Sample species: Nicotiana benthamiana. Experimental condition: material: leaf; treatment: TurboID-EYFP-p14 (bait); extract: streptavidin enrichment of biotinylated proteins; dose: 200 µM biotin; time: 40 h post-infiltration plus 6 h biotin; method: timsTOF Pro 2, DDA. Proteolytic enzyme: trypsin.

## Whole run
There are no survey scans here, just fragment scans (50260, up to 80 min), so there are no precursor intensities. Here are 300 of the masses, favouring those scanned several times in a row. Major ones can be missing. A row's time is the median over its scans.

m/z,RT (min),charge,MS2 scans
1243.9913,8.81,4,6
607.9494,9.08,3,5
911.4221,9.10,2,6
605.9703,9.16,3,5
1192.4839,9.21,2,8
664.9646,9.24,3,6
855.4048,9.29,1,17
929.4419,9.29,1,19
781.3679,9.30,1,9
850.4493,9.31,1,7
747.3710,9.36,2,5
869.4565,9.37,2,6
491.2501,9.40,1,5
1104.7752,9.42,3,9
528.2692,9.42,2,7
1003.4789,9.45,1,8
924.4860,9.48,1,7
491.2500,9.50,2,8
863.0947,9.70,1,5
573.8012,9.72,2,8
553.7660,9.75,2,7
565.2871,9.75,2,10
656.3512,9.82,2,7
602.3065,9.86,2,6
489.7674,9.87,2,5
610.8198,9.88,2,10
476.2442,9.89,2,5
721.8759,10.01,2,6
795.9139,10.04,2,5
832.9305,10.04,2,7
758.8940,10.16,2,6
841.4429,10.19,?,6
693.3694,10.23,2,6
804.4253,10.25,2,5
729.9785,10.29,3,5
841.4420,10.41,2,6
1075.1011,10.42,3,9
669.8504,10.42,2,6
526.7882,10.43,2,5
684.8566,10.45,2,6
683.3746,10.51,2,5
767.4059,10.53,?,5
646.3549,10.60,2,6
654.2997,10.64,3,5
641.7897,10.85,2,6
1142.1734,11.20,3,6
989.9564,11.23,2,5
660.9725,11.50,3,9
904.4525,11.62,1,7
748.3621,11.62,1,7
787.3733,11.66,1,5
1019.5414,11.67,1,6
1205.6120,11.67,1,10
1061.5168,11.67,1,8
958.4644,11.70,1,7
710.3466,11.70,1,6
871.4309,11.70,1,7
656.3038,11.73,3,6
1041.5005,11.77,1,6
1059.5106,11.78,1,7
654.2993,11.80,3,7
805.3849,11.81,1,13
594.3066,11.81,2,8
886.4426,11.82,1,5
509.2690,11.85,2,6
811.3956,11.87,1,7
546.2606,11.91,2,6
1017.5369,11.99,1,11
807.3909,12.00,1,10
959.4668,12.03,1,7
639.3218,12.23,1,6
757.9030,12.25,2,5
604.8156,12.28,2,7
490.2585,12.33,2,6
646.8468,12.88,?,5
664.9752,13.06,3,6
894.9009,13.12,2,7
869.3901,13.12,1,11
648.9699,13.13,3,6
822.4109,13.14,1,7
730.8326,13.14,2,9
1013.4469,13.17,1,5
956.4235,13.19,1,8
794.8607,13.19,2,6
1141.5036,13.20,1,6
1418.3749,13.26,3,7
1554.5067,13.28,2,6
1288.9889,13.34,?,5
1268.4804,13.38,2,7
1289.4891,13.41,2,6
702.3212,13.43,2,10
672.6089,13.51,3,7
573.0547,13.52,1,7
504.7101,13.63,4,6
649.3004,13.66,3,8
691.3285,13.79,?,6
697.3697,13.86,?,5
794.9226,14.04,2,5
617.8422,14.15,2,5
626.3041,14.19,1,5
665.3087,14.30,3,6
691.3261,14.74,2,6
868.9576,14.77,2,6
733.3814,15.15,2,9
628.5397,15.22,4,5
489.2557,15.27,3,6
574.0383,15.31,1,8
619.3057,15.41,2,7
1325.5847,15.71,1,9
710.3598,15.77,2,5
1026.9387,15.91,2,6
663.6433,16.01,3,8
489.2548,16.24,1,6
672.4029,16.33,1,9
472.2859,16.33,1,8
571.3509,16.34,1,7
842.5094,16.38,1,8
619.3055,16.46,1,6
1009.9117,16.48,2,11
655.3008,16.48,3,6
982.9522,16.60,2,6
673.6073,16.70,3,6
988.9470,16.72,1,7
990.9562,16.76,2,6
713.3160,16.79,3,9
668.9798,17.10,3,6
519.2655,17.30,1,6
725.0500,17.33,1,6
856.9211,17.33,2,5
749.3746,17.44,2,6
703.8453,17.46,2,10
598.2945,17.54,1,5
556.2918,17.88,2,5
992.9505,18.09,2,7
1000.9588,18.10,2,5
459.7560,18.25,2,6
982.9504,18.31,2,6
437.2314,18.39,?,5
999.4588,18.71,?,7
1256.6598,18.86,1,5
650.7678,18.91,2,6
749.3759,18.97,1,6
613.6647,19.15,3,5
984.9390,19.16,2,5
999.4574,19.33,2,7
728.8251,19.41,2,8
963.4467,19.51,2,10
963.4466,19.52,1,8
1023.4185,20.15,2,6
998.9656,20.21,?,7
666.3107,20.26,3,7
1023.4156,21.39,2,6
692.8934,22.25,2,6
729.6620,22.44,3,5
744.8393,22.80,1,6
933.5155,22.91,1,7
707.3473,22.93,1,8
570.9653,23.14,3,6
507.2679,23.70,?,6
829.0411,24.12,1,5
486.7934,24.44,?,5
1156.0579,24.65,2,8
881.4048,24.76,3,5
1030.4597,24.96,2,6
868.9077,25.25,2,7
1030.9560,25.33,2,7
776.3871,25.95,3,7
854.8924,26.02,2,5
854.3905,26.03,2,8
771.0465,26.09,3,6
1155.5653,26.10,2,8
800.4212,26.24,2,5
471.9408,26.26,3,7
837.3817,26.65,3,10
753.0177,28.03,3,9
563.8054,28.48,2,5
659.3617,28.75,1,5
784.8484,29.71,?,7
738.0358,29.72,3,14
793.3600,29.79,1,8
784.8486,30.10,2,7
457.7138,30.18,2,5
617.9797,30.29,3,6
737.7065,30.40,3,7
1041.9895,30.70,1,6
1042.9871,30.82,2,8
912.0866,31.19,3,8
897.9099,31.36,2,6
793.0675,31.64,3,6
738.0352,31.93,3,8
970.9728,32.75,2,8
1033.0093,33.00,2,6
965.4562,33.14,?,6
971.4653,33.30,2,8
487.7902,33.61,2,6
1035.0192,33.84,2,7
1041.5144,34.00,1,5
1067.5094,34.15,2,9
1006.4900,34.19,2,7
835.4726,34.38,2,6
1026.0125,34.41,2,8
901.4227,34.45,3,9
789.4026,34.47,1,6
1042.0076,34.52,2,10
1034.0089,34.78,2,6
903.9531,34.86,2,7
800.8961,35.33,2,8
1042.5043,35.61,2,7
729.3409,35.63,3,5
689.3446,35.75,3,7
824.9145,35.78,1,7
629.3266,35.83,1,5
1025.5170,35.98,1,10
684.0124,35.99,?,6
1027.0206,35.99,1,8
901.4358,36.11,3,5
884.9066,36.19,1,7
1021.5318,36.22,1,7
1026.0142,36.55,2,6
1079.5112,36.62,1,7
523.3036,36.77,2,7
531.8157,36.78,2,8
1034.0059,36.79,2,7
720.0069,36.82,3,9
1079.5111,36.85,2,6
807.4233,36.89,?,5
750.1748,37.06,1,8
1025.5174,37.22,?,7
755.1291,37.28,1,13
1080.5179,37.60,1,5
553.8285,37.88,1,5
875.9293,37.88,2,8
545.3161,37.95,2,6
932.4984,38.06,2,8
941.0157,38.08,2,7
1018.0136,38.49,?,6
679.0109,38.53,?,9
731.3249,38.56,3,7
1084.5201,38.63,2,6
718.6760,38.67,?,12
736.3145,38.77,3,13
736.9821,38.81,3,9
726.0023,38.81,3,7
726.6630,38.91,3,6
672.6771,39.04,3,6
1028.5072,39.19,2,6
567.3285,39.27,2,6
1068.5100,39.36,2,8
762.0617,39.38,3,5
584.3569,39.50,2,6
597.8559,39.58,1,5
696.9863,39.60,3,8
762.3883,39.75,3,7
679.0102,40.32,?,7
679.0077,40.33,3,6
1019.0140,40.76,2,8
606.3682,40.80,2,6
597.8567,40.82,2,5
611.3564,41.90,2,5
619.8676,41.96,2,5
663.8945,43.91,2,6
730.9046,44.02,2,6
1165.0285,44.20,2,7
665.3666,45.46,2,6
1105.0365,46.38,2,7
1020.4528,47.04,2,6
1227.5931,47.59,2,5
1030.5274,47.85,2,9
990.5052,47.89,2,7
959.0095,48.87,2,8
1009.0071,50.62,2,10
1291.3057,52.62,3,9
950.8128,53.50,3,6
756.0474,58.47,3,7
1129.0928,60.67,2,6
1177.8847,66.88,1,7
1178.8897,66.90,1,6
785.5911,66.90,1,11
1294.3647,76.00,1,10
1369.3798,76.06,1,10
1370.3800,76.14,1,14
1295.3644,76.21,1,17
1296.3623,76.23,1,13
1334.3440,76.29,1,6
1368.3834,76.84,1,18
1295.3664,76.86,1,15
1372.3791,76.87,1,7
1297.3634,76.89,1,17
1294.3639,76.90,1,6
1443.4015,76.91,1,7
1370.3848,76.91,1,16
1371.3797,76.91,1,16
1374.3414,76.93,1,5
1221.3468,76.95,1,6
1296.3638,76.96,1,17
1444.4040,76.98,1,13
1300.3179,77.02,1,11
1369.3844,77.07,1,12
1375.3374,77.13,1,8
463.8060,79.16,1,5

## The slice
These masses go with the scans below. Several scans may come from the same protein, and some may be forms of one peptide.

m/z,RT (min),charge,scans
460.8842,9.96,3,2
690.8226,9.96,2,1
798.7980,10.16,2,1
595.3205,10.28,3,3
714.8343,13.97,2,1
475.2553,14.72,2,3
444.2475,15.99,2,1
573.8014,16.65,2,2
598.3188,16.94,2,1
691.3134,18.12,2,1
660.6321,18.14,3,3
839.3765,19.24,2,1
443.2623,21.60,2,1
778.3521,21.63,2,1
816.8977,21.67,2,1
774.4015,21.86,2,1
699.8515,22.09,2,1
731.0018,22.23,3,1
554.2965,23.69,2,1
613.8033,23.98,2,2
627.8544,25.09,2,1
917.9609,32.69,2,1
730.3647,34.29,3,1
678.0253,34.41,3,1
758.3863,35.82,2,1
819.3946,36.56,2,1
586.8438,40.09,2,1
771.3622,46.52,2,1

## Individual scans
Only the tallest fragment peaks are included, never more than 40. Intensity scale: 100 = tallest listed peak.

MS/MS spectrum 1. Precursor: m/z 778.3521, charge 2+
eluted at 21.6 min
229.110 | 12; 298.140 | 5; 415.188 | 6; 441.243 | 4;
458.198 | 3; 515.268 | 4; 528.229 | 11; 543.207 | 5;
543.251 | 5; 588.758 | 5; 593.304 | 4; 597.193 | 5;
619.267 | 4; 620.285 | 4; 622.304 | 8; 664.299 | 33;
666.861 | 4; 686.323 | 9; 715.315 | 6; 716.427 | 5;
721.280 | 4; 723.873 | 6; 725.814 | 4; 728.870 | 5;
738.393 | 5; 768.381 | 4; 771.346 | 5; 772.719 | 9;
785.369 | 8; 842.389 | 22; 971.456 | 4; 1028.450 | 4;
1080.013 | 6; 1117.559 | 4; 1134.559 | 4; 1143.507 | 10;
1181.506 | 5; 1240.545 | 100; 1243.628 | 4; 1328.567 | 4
Suggested sequence: DISPDWGYSSEATK
Probability correct: 99%
Runners-up: none
From: Calmodulin-binding transcription activator 4 (LOC104230439, A0A1U7WW76, Nicotiana sylvestris)
Ion assignments:
- 298.140: b3-H2O
- 528.229: b5
- 622.304: y6
- 664.299: y12++
- 785.369: y7
- 842.389: y8
- 1143.507: y10
- 1240.545: y11

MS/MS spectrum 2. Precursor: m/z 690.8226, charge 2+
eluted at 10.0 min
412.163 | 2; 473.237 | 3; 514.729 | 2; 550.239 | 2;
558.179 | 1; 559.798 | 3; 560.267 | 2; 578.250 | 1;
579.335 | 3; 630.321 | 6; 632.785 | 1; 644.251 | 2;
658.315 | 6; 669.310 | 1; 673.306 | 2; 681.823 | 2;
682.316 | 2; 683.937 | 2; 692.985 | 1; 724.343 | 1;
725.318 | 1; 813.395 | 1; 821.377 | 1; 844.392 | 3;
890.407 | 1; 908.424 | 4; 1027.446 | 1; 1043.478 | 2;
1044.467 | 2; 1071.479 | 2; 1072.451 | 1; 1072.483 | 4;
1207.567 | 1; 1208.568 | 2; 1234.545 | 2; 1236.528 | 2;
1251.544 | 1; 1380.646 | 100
Suggested sequence: VGDRTEYSYYK
Probability correct: 90%
Runners-up: none
From: GEM-like protein 1 (LOC104233223, A0A1U7XD53, Nicotiana sylvestris)
Ion assignments:
- 473.237: y3
- 560.267: y4
- 630.321: a6
- 632.785: y10-NH3++
- 658.315: b6
- 681.823: precursor-H2O++
- 682.316: precursor-NH3++
- 821.377: b7
- 890.407: b8-H2O
- 908.424: b8
- 1043.478: a9
- 1071.479: b9
- 1234.545: b10
- 1380.646: precursor

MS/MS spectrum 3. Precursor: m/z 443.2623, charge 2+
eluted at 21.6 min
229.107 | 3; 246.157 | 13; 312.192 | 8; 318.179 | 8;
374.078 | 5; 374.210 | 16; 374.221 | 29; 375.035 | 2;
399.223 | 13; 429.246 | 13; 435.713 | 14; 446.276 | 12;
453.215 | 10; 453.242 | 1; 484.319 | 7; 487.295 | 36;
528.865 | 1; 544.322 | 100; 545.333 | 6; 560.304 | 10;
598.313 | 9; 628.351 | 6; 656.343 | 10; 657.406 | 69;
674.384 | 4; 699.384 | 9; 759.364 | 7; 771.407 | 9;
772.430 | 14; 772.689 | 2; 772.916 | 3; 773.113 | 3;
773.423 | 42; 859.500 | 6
Suggested sequence: LDIGIGAAR
Probability correct: 99%
Runners-up: none
From: non-specific serine/threonine protein kinase (LOC104238881, A0A1U7XHZ6, Nicotiana sylvestris)
Ion assignments:
- 246.157: y2
- 374.210: y4
- 399.223: b4
- 487.295: y5
- 544.322: y6
- 657.406: y7
- 772.430: y8

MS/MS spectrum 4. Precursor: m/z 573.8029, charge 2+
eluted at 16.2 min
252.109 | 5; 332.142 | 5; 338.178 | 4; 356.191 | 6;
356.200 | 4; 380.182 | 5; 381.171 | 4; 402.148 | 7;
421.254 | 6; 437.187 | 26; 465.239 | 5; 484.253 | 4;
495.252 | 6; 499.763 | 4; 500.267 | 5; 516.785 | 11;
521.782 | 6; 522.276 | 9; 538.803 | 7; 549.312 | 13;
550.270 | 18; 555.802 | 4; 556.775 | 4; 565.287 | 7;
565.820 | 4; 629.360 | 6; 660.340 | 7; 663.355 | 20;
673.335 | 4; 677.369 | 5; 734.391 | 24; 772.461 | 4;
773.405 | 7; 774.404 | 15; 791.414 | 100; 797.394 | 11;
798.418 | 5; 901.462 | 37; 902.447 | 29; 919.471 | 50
Suggested sequence: NLQGALLGHHS
Probability correct: 99%
Runners-up: none
From: GEM-like protein 1 (LOC104233223, A0A1U7XD53, Nicotiana sylvestris)
Ion assignments:
- 338.178: b3-H2O
- 356.191: b3
- 421.254: int. LLGH
- 437.187: y4
- 484.253: b5
- 516.785: y10++
- 550.270: y5
- 565.287: precursor-NH3++
- 663.355: y6
- 734.391: y7
- 773.405: y8-H2O
- 791.414: y8
- 901.462: y9-H2O
- 902.447: y9-NH3
- 919.471: y9

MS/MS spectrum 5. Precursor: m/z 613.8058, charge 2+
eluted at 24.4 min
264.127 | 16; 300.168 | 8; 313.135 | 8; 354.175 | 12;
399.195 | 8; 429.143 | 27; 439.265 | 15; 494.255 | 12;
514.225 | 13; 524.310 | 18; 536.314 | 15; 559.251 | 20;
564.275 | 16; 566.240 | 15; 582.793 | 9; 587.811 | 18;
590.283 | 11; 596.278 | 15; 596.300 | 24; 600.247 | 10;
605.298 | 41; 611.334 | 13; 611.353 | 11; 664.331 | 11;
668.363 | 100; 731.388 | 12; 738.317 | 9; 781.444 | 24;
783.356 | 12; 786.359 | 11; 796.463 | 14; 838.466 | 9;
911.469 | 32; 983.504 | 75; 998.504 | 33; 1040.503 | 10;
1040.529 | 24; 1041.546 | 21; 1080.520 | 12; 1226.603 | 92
Suggested sequence: WGSDIGSTYLK
Probability correct: 99%
Runners-up: none
From: non-specific serine/threonine protein kinase (LOC104238881, A0A1U7XHZ6, Nicotiana sylvestris)
Ion assignments:
- 313.135: b3-H2O
- 524.310: y4
- 559.251: b5
- 605.298: precursor-NH3++
- 611.334: y5
- 668.363: y6
- 781.444: y7
- 983.504: y9
- 1040.529: y10
- 1226.603: precursor

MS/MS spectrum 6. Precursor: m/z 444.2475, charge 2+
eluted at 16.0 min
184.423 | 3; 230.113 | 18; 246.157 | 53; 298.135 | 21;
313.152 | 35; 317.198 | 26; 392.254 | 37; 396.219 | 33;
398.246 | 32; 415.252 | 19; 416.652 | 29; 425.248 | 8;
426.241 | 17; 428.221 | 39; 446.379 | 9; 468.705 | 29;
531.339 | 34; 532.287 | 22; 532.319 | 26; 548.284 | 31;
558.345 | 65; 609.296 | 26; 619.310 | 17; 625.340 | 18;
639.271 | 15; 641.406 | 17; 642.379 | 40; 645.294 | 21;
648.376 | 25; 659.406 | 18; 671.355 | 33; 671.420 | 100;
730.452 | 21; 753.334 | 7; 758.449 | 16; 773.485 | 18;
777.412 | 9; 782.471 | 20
Suggested sequence: ESLLQAAR
Probability correct: 98%
Runners-up: none
From: Probable 26S proteasome non-ATPase regulatory subunit 3 (21D7, P93768, Nicotiana tabacum)
Ion assignments:
- 246.157: y2
- 317.198: y3
- 428.221: y4-NH3
- 558.345: y5
- 671.420: y6
- 758.449: y7

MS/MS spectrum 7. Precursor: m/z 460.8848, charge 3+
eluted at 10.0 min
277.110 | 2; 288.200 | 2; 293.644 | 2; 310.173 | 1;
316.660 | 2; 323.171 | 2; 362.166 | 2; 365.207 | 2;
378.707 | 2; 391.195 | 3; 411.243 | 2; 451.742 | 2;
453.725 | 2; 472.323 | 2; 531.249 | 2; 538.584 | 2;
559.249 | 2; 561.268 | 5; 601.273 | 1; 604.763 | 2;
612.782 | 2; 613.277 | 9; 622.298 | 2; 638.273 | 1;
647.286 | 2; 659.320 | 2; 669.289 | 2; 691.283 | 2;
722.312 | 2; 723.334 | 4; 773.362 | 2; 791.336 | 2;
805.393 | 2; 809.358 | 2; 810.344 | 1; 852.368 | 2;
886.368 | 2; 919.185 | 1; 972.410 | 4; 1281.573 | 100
Suggested sequence: VGDRTEYSYYK
Probability correct: 98%
Runners-up: none
From: GEM-like protein 1 (LOC104233223, A0A1U7XD53, Nicotiana sylvestris)
Ion assignments:
- 310.173: y2
- 362.166: y5++
- 612.782: y9++
- 723.334: y5
- 852.368: y6
- 1281.573: y10

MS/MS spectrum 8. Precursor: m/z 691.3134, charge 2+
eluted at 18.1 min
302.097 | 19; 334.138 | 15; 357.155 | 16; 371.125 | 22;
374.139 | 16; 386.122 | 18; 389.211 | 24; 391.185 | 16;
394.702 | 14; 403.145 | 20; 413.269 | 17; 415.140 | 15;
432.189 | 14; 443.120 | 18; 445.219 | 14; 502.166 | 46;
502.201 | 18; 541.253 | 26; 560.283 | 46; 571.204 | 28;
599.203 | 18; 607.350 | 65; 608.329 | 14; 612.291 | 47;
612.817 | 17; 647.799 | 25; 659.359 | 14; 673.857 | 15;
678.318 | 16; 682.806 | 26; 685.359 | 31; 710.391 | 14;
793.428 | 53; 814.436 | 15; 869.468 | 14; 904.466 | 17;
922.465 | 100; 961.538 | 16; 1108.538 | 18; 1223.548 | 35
Suggested sequence: SADGEEGEFALTR
Probability correct: 99%
Runners-up: none
From: LysM domain receptor-like kinase 4 (LOC104214787, A0A1U7V8V3, Nicotiana sylvestris)
Ion assignments:
- 302.097: int. DGE
- 334.138: int. GEF
- 571.204: b6-H2O
- 607.350: y5
- 612.291: y11++
- 647.799: y12++
- 682.806: precursor-NH3++
- 793.428: y7
- 904.466: y8-H2O
- 922.465: y8
- 1108.538: y10
- 1223.548: y11

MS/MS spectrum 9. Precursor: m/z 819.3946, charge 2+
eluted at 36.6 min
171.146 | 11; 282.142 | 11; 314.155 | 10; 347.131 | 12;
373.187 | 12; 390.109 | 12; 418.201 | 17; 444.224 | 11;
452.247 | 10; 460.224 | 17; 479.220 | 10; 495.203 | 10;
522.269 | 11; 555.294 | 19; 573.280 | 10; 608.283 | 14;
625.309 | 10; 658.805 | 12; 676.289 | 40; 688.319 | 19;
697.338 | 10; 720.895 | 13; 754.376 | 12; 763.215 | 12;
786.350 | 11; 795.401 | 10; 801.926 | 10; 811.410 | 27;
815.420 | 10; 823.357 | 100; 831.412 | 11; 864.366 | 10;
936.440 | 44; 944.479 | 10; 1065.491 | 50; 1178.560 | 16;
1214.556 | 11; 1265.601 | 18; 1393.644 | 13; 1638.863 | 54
Suggested sequence: MLQSLELFEENER
Probability correct: 99%
Runners-up: none
From: Basic leucine zipper and W2 domain-containing protein 2-like (LOC104210335, A0A1U7UMX2, Nicotiana sylvestris)
Ion assignments:
- 373.187: b3
- 418.201: y3
- 460.224: b4
- 555.294: b5-H2O
- 676.289: y5
- 688.319: y11-H2O++
- 697.338: y11++
- 815.420: b7
- 823.357: y6
- 936.440: y7
- 944.479: b8-H2O
- 1065.491: y8
- 1178.560: y9
- 1265.601: y10
- 1393.644: y11

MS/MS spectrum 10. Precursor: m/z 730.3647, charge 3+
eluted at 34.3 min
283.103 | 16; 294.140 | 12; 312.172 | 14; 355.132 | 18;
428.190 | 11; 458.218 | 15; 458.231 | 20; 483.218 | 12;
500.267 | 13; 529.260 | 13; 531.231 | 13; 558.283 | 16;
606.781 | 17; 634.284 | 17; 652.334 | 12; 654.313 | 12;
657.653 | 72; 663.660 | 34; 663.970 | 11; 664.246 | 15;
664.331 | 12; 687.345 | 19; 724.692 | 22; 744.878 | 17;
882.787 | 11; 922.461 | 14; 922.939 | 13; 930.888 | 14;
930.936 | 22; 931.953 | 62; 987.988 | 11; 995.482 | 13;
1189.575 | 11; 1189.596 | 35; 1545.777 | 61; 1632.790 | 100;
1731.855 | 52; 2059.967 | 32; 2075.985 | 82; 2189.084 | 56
Suggested sequence: ISQEVSGDALGDEFKGYVFK
Probability correct: 90%
Runners-up: none
From: 40S ribosomal protein S6 (LOC104211007, A0A1U7UQB2, Nicotiana sylvestris)
Ion assignments:
- 458.231: b4
- 500.267: y8-H2O++
- 558.283: y9-NH3++
- 663.660: y18+++
- 687.345: y12++
- 724.692: precursor-NH3+++
- 744.878: y13++
- 930.936: y17++
- 1189.596: y10
- 1545.777: y14
- 1632.790: y15
- 1731.855: y16
- 2075.985: y19
- 2189.084: precursor

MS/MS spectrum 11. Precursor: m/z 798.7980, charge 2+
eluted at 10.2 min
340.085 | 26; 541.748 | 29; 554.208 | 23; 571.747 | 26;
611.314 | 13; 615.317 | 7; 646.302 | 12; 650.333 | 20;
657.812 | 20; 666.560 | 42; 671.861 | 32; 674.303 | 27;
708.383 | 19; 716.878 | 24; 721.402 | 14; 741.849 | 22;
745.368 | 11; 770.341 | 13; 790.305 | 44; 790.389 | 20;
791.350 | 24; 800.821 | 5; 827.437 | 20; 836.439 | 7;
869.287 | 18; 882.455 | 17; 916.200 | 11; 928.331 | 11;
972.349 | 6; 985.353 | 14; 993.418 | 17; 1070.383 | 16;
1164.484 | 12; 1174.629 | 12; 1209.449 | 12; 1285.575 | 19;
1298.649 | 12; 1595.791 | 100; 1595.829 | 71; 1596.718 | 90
Suggested sequence: GYGYGGGGGGC(cam)TMDC(cam)K
Probability correct: 60%
Runners-up: none
From: Uncharacterized protein LOC104226034 (LOC104226034, A0A1U7WG33, Nicotiana sylvestris), if the peptide is right
Ion assignments:
- 928.331: y8
- 985.353: y9

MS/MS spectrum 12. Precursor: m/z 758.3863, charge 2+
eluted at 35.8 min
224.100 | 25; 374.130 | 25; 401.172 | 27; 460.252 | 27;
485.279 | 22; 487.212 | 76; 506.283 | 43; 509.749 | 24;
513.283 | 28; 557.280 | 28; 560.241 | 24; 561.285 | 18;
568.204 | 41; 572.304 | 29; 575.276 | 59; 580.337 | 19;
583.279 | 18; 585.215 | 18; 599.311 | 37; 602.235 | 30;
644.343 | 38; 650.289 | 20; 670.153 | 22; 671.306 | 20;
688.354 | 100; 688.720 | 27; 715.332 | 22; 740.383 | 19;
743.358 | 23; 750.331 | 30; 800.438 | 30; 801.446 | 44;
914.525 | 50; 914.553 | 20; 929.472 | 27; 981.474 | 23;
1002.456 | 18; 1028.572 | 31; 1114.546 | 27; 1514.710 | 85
Suggested sequence: DLN(deam)GSNILLDGDLR
Probability correct: 98%
Runners-up: none
From: LysM domain receptor-like kinase 4 (LOC104214787, A0A1U7V8V3, Nicotiana sylvestris)
Ion assignments:
- 374.130: int. N(deam)GSN
- 401.172: b4
- 460.252: y4
- 506.283: y9-NH3++
- 575.276: y5
- 585.215: b6-NH3
- 602.235: b6
- 644.343: y12++
- 688.354: y6
- 715.332: b7
- 801.446: y7
- 914.525: y8
- 1028.572: y9

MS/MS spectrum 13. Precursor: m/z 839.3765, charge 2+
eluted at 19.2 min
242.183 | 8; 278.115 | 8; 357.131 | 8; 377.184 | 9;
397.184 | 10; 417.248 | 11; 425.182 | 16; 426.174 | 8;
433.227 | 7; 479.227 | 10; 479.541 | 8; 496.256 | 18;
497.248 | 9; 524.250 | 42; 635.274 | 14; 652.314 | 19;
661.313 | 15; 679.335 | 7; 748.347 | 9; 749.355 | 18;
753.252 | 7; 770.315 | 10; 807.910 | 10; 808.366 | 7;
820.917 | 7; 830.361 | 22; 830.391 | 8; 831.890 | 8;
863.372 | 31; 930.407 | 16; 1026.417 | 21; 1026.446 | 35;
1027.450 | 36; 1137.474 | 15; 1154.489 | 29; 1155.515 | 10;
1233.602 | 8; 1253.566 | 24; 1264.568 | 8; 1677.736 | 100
Suggested sequence: GYGFVQYDSDEAAQK
Probability correct: 99%
Runners-up: none
From: Polyadenylate-binding protein (LOC104219259, A0A1U7W1T0, Nicotiana sylvestris)
Ion assignments:
- 278.115: b3
- 397.184: a4
- 417.248: y4
- 425.182: b4
- 496.256: a5
- 524.250: b5
- 635.274: b6-NH3
- 652.314: b6
- 661.313: y6
- 748.347: y7
- 830.361: precursor-H2O++
- 863.372: y8
- 930.407: b8
- 1026.446: y9
- 1027.450: y9 iso1
- 1137.474: y10-NH3
- 1154.489: y10
- 1253.566: y11
- 1677.736: precursor

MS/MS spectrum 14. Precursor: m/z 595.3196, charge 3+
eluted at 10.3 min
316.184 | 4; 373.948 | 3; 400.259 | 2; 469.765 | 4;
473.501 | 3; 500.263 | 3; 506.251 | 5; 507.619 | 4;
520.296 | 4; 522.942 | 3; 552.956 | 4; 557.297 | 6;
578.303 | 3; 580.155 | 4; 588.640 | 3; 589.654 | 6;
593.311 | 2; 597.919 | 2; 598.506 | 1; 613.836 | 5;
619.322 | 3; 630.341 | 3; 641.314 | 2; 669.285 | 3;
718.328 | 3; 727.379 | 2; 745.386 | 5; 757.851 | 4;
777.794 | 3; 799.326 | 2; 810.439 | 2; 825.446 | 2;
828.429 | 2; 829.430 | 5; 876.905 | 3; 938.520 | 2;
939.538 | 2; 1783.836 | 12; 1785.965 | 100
Suggested sequence: KGEKDLPGLTDTEKPR
Probability correct: 90%
Runners-up: none
From: 40S ribosomal protein S6 (LOC104211007, A0A1U7UQB2, Nicotiana sylvestris)
Ion assignments:
- 400.259: y3
- 469.765: b9++
- 500.263: y9-NH3++
- 520.296: b10++
- 557.297: y10++
- 589.654: precursor-NH3+++
- 613.836: y11++
- 619.322: b12-H2O++
- 630.341: y5
- 727.379: y6-H2O
- 745.386: y6
- 825.446: b8
- 828.429: y15++
- 938.520: b9

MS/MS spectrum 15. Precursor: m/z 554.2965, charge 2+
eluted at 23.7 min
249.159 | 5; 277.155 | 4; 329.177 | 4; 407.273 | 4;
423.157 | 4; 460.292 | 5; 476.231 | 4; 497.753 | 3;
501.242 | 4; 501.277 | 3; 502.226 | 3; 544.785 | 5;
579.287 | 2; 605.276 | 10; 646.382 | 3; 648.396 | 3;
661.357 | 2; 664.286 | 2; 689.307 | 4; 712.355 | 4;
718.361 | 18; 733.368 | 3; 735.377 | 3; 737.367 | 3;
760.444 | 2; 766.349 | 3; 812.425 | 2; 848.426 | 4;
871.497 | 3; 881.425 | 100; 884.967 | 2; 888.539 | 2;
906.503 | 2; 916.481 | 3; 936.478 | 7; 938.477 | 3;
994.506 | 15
Suggested sequence: LLYLEEAEK
Probability correct: 99%
Runners-up: none
From: U2 snRNP-associated SURP motif-containing protein-like isoform X1 (LOC104237734, A0A1U7XUS8, Nicotiana sylvestris)
Ion assignments:
- 249.159: int. LY-CO
- 277.155: int. LY
- 329.177: y3-H2O
- 476.231: y4
- 497.753: y8++
- 605.276: y5
- 718.361: y6
- 881.425: y7
- 994.506: y8

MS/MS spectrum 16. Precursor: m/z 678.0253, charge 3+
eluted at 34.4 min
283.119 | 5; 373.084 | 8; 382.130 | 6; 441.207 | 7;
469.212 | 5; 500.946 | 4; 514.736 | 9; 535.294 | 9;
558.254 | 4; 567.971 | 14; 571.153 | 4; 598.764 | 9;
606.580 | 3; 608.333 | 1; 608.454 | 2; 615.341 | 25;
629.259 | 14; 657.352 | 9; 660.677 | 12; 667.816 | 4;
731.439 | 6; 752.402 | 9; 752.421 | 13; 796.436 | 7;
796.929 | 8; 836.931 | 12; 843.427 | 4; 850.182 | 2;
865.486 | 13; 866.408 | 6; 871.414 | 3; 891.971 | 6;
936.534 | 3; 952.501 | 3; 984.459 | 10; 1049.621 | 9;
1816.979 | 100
Suggested sequence: SGAPQQDLWLALHPNVASK
Probability correct: 90%
Runners-up: none
From: non-specific serine/threonine protein kinase (LOC104238881, A0A1U7XHZ6, Nicotiana sylvestris)
Ion assignments:
- 441.207: b5
- 615.341: y6
- 752.402: y7
- 796.436: y14++
- 865.486: y8
- 936.534: y9
- 1049.621: y10
- 1816.979: y16

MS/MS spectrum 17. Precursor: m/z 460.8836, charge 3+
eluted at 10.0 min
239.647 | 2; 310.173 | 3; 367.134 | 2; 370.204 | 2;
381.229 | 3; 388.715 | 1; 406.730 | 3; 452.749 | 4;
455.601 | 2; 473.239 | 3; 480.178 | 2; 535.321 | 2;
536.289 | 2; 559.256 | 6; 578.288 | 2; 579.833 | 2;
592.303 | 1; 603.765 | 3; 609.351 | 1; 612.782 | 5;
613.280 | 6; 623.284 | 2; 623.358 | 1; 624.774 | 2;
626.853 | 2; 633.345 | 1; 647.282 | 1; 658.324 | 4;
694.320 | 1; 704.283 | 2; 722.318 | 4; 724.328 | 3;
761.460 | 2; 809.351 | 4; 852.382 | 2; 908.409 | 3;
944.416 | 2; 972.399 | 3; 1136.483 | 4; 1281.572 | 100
Same neutral mass as scan 2, in a different charge state and at about the same time. Recurring here: that scan's b6, b8 and y3.
Suggested sequence: VGDRTEYSYYK
Probability correct: 98%
Runners-up: none
From: GEM-like protein 1 (LOC104233223, A0A1U7XD53, Nicotiana sylvestris)
Ion assignments:
- 310.173: y2
- 473.239: y3
- 603.765: y9-H2O++
- 612.782: y9++
- 613.280: y9++ iso1
- 658.324: b6
- 852.382: y6
- 908.409: b8
- 1281.572: y10

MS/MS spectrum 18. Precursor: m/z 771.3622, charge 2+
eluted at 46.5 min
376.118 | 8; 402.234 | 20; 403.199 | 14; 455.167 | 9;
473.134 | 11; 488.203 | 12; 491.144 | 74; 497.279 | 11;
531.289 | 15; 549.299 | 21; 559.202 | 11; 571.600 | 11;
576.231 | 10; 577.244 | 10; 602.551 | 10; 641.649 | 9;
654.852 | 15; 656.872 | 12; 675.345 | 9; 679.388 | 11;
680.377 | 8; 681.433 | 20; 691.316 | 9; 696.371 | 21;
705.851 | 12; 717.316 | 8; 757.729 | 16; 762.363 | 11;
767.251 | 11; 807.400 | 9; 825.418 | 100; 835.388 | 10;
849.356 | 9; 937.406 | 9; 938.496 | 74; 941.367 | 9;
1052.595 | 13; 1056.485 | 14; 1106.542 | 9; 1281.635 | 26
Suggested sequence: MEDDLLEFFPSAK
Probability correct: 99%
Runners-up: none
From: Basic leucine zipper and W2 domain-containing protein 2-like (LOC104210335, A0A1U7UMX2, Nicotiana sylvestris)
Ion assignments:
- 376.118: b3
- 402.234: y4
- 403.199: int. FPSA
- 473.134: b4-H2O
- 491.144: b4
- 531.289: y5-H2O
- 549.299: y5
- 696.371: y6
- 705.851: y12++
- 717.316: b6
- 762.363: precursor-H2O++
- 807.400: y7-H2O
- 825.418: y7
- 938.496: y8
- 1281.635: y11

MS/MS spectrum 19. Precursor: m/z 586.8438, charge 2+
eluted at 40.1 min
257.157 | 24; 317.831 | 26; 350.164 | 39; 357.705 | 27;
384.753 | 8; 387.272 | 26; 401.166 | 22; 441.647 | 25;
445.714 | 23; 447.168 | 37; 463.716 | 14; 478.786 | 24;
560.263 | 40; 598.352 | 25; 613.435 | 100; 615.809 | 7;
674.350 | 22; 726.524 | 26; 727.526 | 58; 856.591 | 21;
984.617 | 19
Suggested sequence: STEELLLLVR
Probability correct: 90%
Runners-up: none
From: Calmodulin-binding transcription activator 4 (LOC104230439, A0A1U7WW76, Nicotiana sylvestris)
Ion assignments:
- 257.157: y2-NH3
- 387.272: y3
- 447.168: b4
- 560.263: b5
- 613.435: y5
- 726.524: y6
- 984.617: y8

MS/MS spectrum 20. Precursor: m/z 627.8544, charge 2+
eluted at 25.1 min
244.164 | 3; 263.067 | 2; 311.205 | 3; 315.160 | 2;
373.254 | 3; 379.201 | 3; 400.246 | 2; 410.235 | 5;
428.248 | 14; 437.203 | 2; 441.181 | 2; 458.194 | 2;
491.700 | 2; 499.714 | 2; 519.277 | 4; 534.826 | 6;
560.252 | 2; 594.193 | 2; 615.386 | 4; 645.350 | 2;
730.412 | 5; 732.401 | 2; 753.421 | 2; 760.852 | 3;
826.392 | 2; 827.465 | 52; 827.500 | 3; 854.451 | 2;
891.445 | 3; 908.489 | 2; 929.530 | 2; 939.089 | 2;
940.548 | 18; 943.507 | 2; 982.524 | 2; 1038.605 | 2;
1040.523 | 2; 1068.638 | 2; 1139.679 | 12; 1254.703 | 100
Suggested sequence: DAKLPDIEVVR
Probability correct: 99%
Runners-up: none
From: Basic leucine zipper and W2 domain-containing protein 2-like (LOC104210335, A0A1U7UMX2, Nicotiana sylvestris)
Ion assignments:
- 315.160: b3
- 373.254: y3
- 410.235: b4-H2O
- 428.248: b4
- 534.826: y9++
- 615.386: y5
- 730.412: y6
- 753.421: b7
- 827.465: y7
- 940.548: y8
- 1068.638: y9
- 1139.679: y10
- 1254.703: precursor

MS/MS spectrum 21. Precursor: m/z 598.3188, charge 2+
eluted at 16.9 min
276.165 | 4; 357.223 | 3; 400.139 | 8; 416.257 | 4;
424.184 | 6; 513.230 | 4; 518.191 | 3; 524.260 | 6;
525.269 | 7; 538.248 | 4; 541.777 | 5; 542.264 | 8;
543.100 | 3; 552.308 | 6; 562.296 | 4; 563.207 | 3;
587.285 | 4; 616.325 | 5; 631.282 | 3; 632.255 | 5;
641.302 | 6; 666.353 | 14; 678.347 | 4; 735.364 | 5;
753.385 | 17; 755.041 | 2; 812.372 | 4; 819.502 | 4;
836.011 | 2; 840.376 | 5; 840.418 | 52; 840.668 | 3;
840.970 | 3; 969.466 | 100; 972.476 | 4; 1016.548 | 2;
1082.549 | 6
Suggested sequence: LLESSNYITR
Probability correct: 99%
Runners-up: none
From: MO25-like protein At5g47540 (LOC104244355, A0A1U7YGX2, Nicotiana sylvestris)
Ion assignments:
- 276.165: y2
- 541.777: y9++
- 552.308: y4
- 666.353: y5
- 735.364: y6-H2O
- 753.385: y6
- 840.418: y7
- 969.466: y8
- 1082.549: y9

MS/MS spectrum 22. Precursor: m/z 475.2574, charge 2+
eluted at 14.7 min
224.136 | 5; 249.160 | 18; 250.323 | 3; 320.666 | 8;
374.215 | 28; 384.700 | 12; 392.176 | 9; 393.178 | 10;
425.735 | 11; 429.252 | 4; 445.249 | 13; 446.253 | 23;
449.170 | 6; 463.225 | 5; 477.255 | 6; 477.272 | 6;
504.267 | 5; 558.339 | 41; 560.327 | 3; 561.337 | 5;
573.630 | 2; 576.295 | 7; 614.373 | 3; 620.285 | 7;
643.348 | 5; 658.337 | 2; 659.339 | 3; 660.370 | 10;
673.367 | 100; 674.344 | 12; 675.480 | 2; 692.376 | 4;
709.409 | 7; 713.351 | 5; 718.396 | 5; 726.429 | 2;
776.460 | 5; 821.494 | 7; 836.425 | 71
Suggested sequence: LYDIAAQR
Probability correct: 99%
Runners-up: none
From: WD repeat-containing protein 74-like (LOC104226023, A0A1U7WNG5, Nicotiana sylvestris)
Ion assignments:
- 249.160: a2
- 374.215: y3
- 392.176: b3
- 445.249: y4
- 558.339: y5
- 576.295: b5
- 673.367: y6
- 836.425: y7

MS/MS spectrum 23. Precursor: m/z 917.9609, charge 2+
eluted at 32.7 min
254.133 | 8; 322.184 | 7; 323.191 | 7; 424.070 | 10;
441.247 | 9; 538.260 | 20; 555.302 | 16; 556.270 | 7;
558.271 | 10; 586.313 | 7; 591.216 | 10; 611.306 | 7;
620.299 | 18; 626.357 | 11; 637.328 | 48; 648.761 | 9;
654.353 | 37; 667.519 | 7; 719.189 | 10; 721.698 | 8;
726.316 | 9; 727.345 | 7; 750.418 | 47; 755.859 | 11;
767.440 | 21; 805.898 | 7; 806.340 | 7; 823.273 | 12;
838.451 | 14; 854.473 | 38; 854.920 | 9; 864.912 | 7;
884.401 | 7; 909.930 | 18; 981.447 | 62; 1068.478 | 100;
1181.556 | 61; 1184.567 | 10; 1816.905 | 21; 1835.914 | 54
Suggested sequence: LNVGGNVISPSADTGMFR
Probability correct: 90%
Runners-up: none
From: non-specific serine/threonine protein kinase (LOC104238881, A0A1U7XHZ6, Nicotiana sylvestris)
Ion assignments:
- 322.184: y2
- 441.247: b5
- 538.260: b6-NH3
- 611.306: y5
- 637.328: b7-NH3
- 654.353: b7
- 726.316: y6
- 750.418: b8-NH3
- 767.440: b8
- 854.473: b9
- 884.401: y8
- 981.447: y9
- 1068.478: y10
- 1181.556: y11

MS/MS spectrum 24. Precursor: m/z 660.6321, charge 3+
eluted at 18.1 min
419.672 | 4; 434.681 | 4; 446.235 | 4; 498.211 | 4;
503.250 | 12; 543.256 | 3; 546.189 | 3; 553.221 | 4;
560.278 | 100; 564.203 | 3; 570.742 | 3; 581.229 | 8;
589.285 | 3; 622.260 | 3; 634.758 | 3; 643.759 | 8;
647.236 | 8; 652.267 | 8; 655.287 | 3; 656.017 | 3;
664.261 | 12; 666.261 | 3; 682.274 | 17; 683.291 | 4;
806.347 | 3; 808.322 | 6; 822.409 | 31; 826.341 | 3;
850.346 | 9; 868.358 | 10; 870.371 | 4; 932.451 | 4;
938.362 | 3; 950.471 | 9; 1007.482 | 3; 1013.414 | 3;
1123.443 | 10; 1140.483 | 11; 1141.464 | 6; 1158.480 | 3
Suggested sequence: no peptide assigned

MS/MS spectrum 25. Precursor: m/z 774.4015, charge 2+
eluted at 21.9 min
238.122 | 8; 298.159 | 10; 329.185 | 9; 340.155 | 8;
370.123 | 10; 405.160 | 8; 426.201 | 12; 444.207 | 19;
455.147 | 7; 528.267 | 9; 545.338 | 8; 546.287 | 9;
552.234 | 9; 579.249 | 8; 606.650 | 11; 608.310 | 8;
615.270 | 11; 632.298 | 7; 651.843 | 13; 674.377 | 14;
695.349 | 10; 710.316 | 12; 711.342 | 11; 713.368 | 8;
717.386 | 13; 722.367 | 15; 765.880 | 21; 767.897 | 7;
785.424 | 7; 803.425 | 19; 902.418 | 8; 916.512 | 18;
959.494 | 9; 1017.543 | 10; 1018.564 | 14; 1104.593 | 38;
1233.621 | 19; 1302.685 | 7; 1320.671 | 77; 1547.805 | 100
Suggested sequence: NLSESTLEEELRK
Probability correct: 99%
Runners-up: none
From: Polyadenylate-binding protein (LOC104219259, A0A1U7W1T0, Nicotiana sylvestris)
Ion assignments:
- 405.160: int. SEST
- 426.201: b4-H2O
- 444.207: b4
- 545.338: y4
- 608.310: y10-H2O++
- 615.270: b6-NH3
- 632.298: b6
- 651.843: y11-H2O++
- 674.377: y5
- 717.386: y12++
- 765.880: precursor-NH3++
- 785.424: y6-H2O
- 803.425: y6
- 916.512: y7
- 1017.543: y8
- 1104.593: y9
- 1233.621: y10
- 1320.671: y11

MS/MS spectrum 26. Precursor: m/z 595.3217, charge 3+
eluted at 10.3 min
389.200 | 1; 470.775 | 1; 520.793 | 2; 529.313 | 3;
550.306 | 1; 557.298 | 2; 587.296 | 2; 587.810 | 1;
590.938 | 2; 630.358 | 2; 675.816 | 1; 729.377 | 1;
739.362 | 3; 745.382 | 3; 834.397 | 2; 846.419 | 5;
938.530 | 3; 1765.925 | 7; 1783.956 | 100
The same precursor as scan 14 and at about the same time. Shared peaks include scan 14's b9, y6 and y10++.
Suggested sequence: KGEKDLPGLTDTEKPR
Probability correct: 90%
Runners-up: none
From: 40S ribosomal protein S6 (LOC104211007, A0A1U7UQB2, Nicotiana sylvestris)
Ion assignments:
- 529.313: y4
- 557.298: y10++
- 630.358: y5
- 745.382: y6
- 846.419: y7
- 938.530: b9
- 1783.956: precursor

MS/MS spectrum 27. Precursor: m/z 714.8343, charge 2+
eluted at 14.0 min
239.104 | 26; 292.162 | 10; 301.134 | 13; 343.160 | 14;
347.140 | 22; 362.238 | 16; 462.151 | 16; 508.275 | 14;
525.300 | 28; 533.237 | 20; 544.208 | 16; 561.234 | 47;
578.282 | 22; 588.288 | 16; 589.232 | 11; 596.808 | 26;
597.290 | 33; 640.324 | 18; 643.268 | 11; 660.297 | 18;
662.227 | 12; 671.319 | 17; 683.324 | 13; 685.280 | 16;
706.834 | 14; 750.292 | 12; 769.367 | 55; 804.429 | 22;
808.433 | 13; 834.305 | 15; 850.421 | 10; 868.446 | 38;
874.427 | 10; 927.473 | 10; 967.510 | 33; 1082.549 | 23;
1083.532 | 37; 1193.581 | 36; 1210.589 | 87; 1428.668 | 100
Suggested sequence: SMQDVVEDYKSK
Probability correct: 99%
Runners-up: none
Ion assignments:
- 292.162: int. YK
- 343.160: int. QDV
- 347.140: b3
- 362.238: y3
- 508.275: y4-NH3
- 525.300: y4
- 533.237: a5
- 544.208: b5-NH3
- 561.234: b5
- 597.290: y10-NH3++
- 640.324: y5
- 643.268: b6-NH3
- 660.297: b6
- 671.319: y11++
- 769.367: y6
- 850.421: y7-H2O
- 868.446: y7
- 967.510: y8
- 1082.549: y9
- 1193.581: y10-NH3
- 1210.589: y10
- 1428.668: precursor

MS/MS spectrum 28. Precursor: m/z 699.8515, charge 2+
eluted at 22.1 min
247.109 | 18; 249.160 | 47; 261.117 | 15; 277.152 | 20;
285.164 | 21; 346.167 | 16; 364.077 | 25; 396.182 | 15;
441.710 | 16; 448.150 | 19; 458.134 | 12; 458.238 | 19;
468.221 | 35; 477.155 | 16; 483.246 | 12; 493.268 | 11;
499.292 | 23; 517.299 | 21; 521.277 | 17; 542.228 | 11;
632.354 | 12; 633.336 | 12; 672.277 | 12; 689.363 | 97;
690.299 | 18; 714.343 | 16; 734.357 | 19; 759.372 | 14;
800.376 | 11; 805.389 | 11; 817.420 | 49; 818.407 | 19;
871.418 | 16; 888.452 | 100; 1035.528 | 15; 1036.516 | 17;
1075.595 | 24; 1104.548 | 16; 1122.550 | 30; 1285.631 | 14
Suggested sequence: LYSFAQGDTLQR
Probability correct: 99%
Runners-up: none
From: U2 snRNP-associated SURP motif-containing protein-like isoform X1 (LOC104237734, A0A1U7XUS8, Nicotiana sylvestris)
Ion assignments:
- 249.160: a2
- 277.152: b2
- 499.292: y4-H2O
- 517.299: y4
- 689.363: y6
- 800.376: y7-NH3
- 817.420: y7
- 871.418: y8-NH3
- 888.452: y8
- 1035.528: y9
- 1104.548: y10-H2O
- 1122.550: y10
- 1285.631: y11

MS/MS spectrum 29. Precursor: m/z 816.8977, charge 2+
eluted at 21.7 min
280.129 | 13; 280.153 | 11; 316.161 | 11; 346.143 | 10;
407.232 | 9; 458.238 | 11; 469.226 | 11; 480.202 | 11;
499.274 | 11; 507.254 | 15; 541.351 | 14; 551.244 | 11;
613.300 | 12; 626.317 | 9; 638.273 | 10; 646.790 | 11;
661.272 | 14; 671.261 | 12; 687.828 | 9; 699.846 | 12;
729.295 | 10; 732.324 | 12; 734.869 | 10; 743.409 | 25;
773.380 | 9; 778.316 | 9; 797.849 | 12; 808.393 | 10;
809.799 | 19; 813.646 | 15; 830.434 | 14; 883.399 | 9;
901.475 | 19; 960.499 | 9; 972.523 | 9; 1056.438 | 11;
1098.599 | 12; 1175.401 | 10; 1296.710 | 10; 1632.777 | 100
Suggested sequence: FSEPAEAASSDPLVGR
Probability correct: 90%
Runners-up: none
From: Uncharacterized protein LOC104219446 (LOC104219446, A0A1U7W2F8, Nicotiana sylvestris)
Ion assignments:
- 346.143: b3-H2O
- 541.351: y5
- 626.317: y13-H2O++
- 661.272: b6
- 699.846: y14++
- 732.324: b7
- 743.409: y7
- 808.393: precursor-NH3++
- 830.434: y8
- 901.475: y9
- 972.523: y10

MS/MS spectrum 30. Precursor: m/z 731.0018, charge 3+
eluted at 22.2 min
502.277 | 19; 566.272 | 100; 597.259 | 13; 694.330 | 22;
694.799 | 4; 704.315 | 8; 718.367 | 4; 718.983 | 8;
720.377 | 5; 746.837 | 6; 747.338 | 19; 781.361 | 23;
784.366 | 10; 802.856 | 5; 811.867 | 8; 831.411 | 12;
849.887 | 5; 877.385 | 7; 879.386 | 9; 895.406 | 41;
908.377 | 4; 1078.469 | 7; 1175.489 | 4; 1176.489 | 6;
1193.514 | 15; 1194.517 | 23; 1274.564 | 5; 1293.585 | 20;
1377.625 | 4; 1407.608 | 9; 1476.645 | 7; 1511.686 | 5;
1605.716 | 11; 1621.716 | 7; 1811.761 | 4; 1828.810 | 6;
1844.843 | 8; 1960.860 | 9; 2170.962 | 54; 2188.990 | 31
Suggested sequence: no reliable match

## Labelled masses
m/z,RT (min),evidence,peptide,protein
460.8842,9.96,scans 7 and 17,VGDRTEYSYYK,GEM-like protein 1 (A0A1U7XD53)
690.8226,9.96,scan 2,VGDRTEYSYYK,GEM-like protein 1 (A0A1U7XD53)
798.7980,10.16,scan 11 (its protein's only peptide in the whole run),GYGYGGGGGGC(cam)TMDC(cam)K (uncertain),"Uncharacterized protein LOC104226034 (A0A1U7WG33), if the peptide is right (rests on one peptide)"
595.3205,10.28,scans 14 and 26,KGEKDLPGLTDTEKPR,40S ribosomal protein S6 (A0A1U7UQB2)
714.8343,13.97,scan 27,SMQDVVEDYKSK,-
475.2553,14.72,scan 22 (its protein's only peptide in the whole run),LYDIAAQR,WD repeat-containing protein 74-like (A0A1U7WNG5) (rests on one peptide)
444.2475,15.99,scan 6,ESLLQAAR,21D7
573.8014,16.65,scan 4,NLQGALLGHHS,GEM-like protein 1 (A0A1U7XD53)
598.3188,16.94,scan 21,LLESSNYITR,MO25-like protein At5g47540 (A0A1U7YGX2)
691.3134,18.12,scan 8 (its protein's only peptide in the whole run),SADGEEGEFALTR,LysM domain receptor-like kinase 4 (A0A1U7V8V3) (rests on one peptide)
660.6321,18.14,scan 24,unknown,-
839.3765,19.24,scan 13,GYGFVQYDSDEAAQK,Polyadenylate-binding protein (A0A1U7W1T0)
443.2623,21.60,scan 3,LDIGIGAAR,non-specific serine/threonine protein kinase (A0A1U7XHZ6)
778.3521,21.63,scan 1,DISPDWGYSSEATK,Calmodulin-binding transcription activator 4 (A0A1U7WW76)
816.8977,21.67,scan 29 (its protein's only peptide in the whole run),FSEPAEAASSDPLVGR,Uncharacterized protein LOC104219446 (A0A1U7W2F8) (rests on one peptide)
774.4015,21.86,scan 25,NLSESTLEEELRK,Polyadenylate-binding protein (A0A1U7W1T0)
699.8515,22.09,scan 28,LYSFAQGDTLQR,U2 snRNP-associated SURP motif-containing protein-like isoform X1 (A0A1U7XUS8)
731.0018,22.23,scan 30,unknown,-
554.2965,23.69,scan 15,LLYLEEAEK,U2 snRNP-associated SURP motif-containing protein-like isoform X1 (A0A1U7XUS8)
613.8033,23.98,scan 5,WGSDIGSTYLK,non-specific serine/threonine protein kinase (A0A1U7XHZ6)
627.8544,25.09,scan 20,DAKLPDIEVVR,Basic leucine zipper and W2 domain-containing protein 2-like (A0A1U7UMX2)
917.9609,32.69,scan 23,LNVGGNVISPSADTGMFR,non-specific serine/threonine protein kinase (A0A1U7XHZ6)
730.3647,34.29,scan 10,ISQEVSGDALGDEFKGYVFK,40S ribosomal protein S6 (A0A1U7UQB2)
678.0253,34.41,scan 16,SGAPQQDLWLALHPNVASK,non-specific serine/threonine protein kinase (A0A1U7XHZ6)
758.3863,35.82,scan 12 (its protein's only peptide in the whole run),DLN(deam)GSNILLDGDLR,LysM domain receptor-like kinase 4 (A0A1U7V8V3) (rests on one peptide)
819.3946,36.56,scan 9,MLQSLELFEENER,Basic leucine zipper and W2 domain-containing protein 2-like (A0A1U7UMX2)
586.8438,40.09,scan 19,STEELLLLVR,Calmodulin-binding transcription activator 4 (A0A1U7WW76)
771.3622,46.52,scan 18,MEDDLLEFFPSAK,Basic leucine zipper and W2 domain-containing protein 2-like (A0A1U7UMX2)

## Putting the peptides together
- Scans 1 and 19: 2 peptides of Calmodulin-binding transcription activator 4 (LOC104230439, A0A1U7WW76, Nicotiana sylvestris). These scans cover residues 398-411 and 499-508 of its 964 residues.
- Scans 2, 4, 7 and 17: 2 peptides of GEM-like protein 1 (LOC104233223, A0A1U7XD53, Nicotiana sylvestris). These scans cover residues 224-234 and 283-293 of its 293 residues.
- Scans 3, 5, 16 and 23: 4 peptides of non-specific serine/threonine protein kinase (LOC104238881, A0A1U7XHZ6, Nicotiana sylvestris). These scans cover residues 54-64, 226-243, 373-391 and 631-639 of its 888 residues.
- Scans 8 and 12: 2 peptides of LysM domain receptor-like kinase 4 (LOC104214787, A0A1U7V8V3, Nicotiana sylvestris). These scans cover residues 471-484 and 495-507 of its 645 residues.
- Scans 9, 18 and 20: 3 peptides of Basic leucine zipper and W2 domain-containing protein 2-like (LOC104210335, A0A1U7UMX2, Nicotiana sylvestris). These scans cover residues 131-143, 210-222 and 283-293 of its 411 residues.
- Scans 10, 14 and 26: 2 peptides of 40S ribosomal protein S6 (LOC104211007, A0A1U7UQB2, Nicotiana sylvestris). These scans cover residues 32-51 and 118-133 of its 249 residues.
- Scans 13 and 25: 2 peptides of Polyadenylate-binding protein (LOC104219259, A0A1U7W1T0, Nicotiana sylvestris). These scans cover residues 156-170 and 212-224 of its 649 residues.
- Scans 15 and 28: 2 peptides of U2 snRNP-associated SURP motif-containing protein-like isoform X1 (LOC104237734, A0A1U7XUS8, Nicotiana sylvestris). These scans cover residues 376-387 and 661-669 of its 947 residues.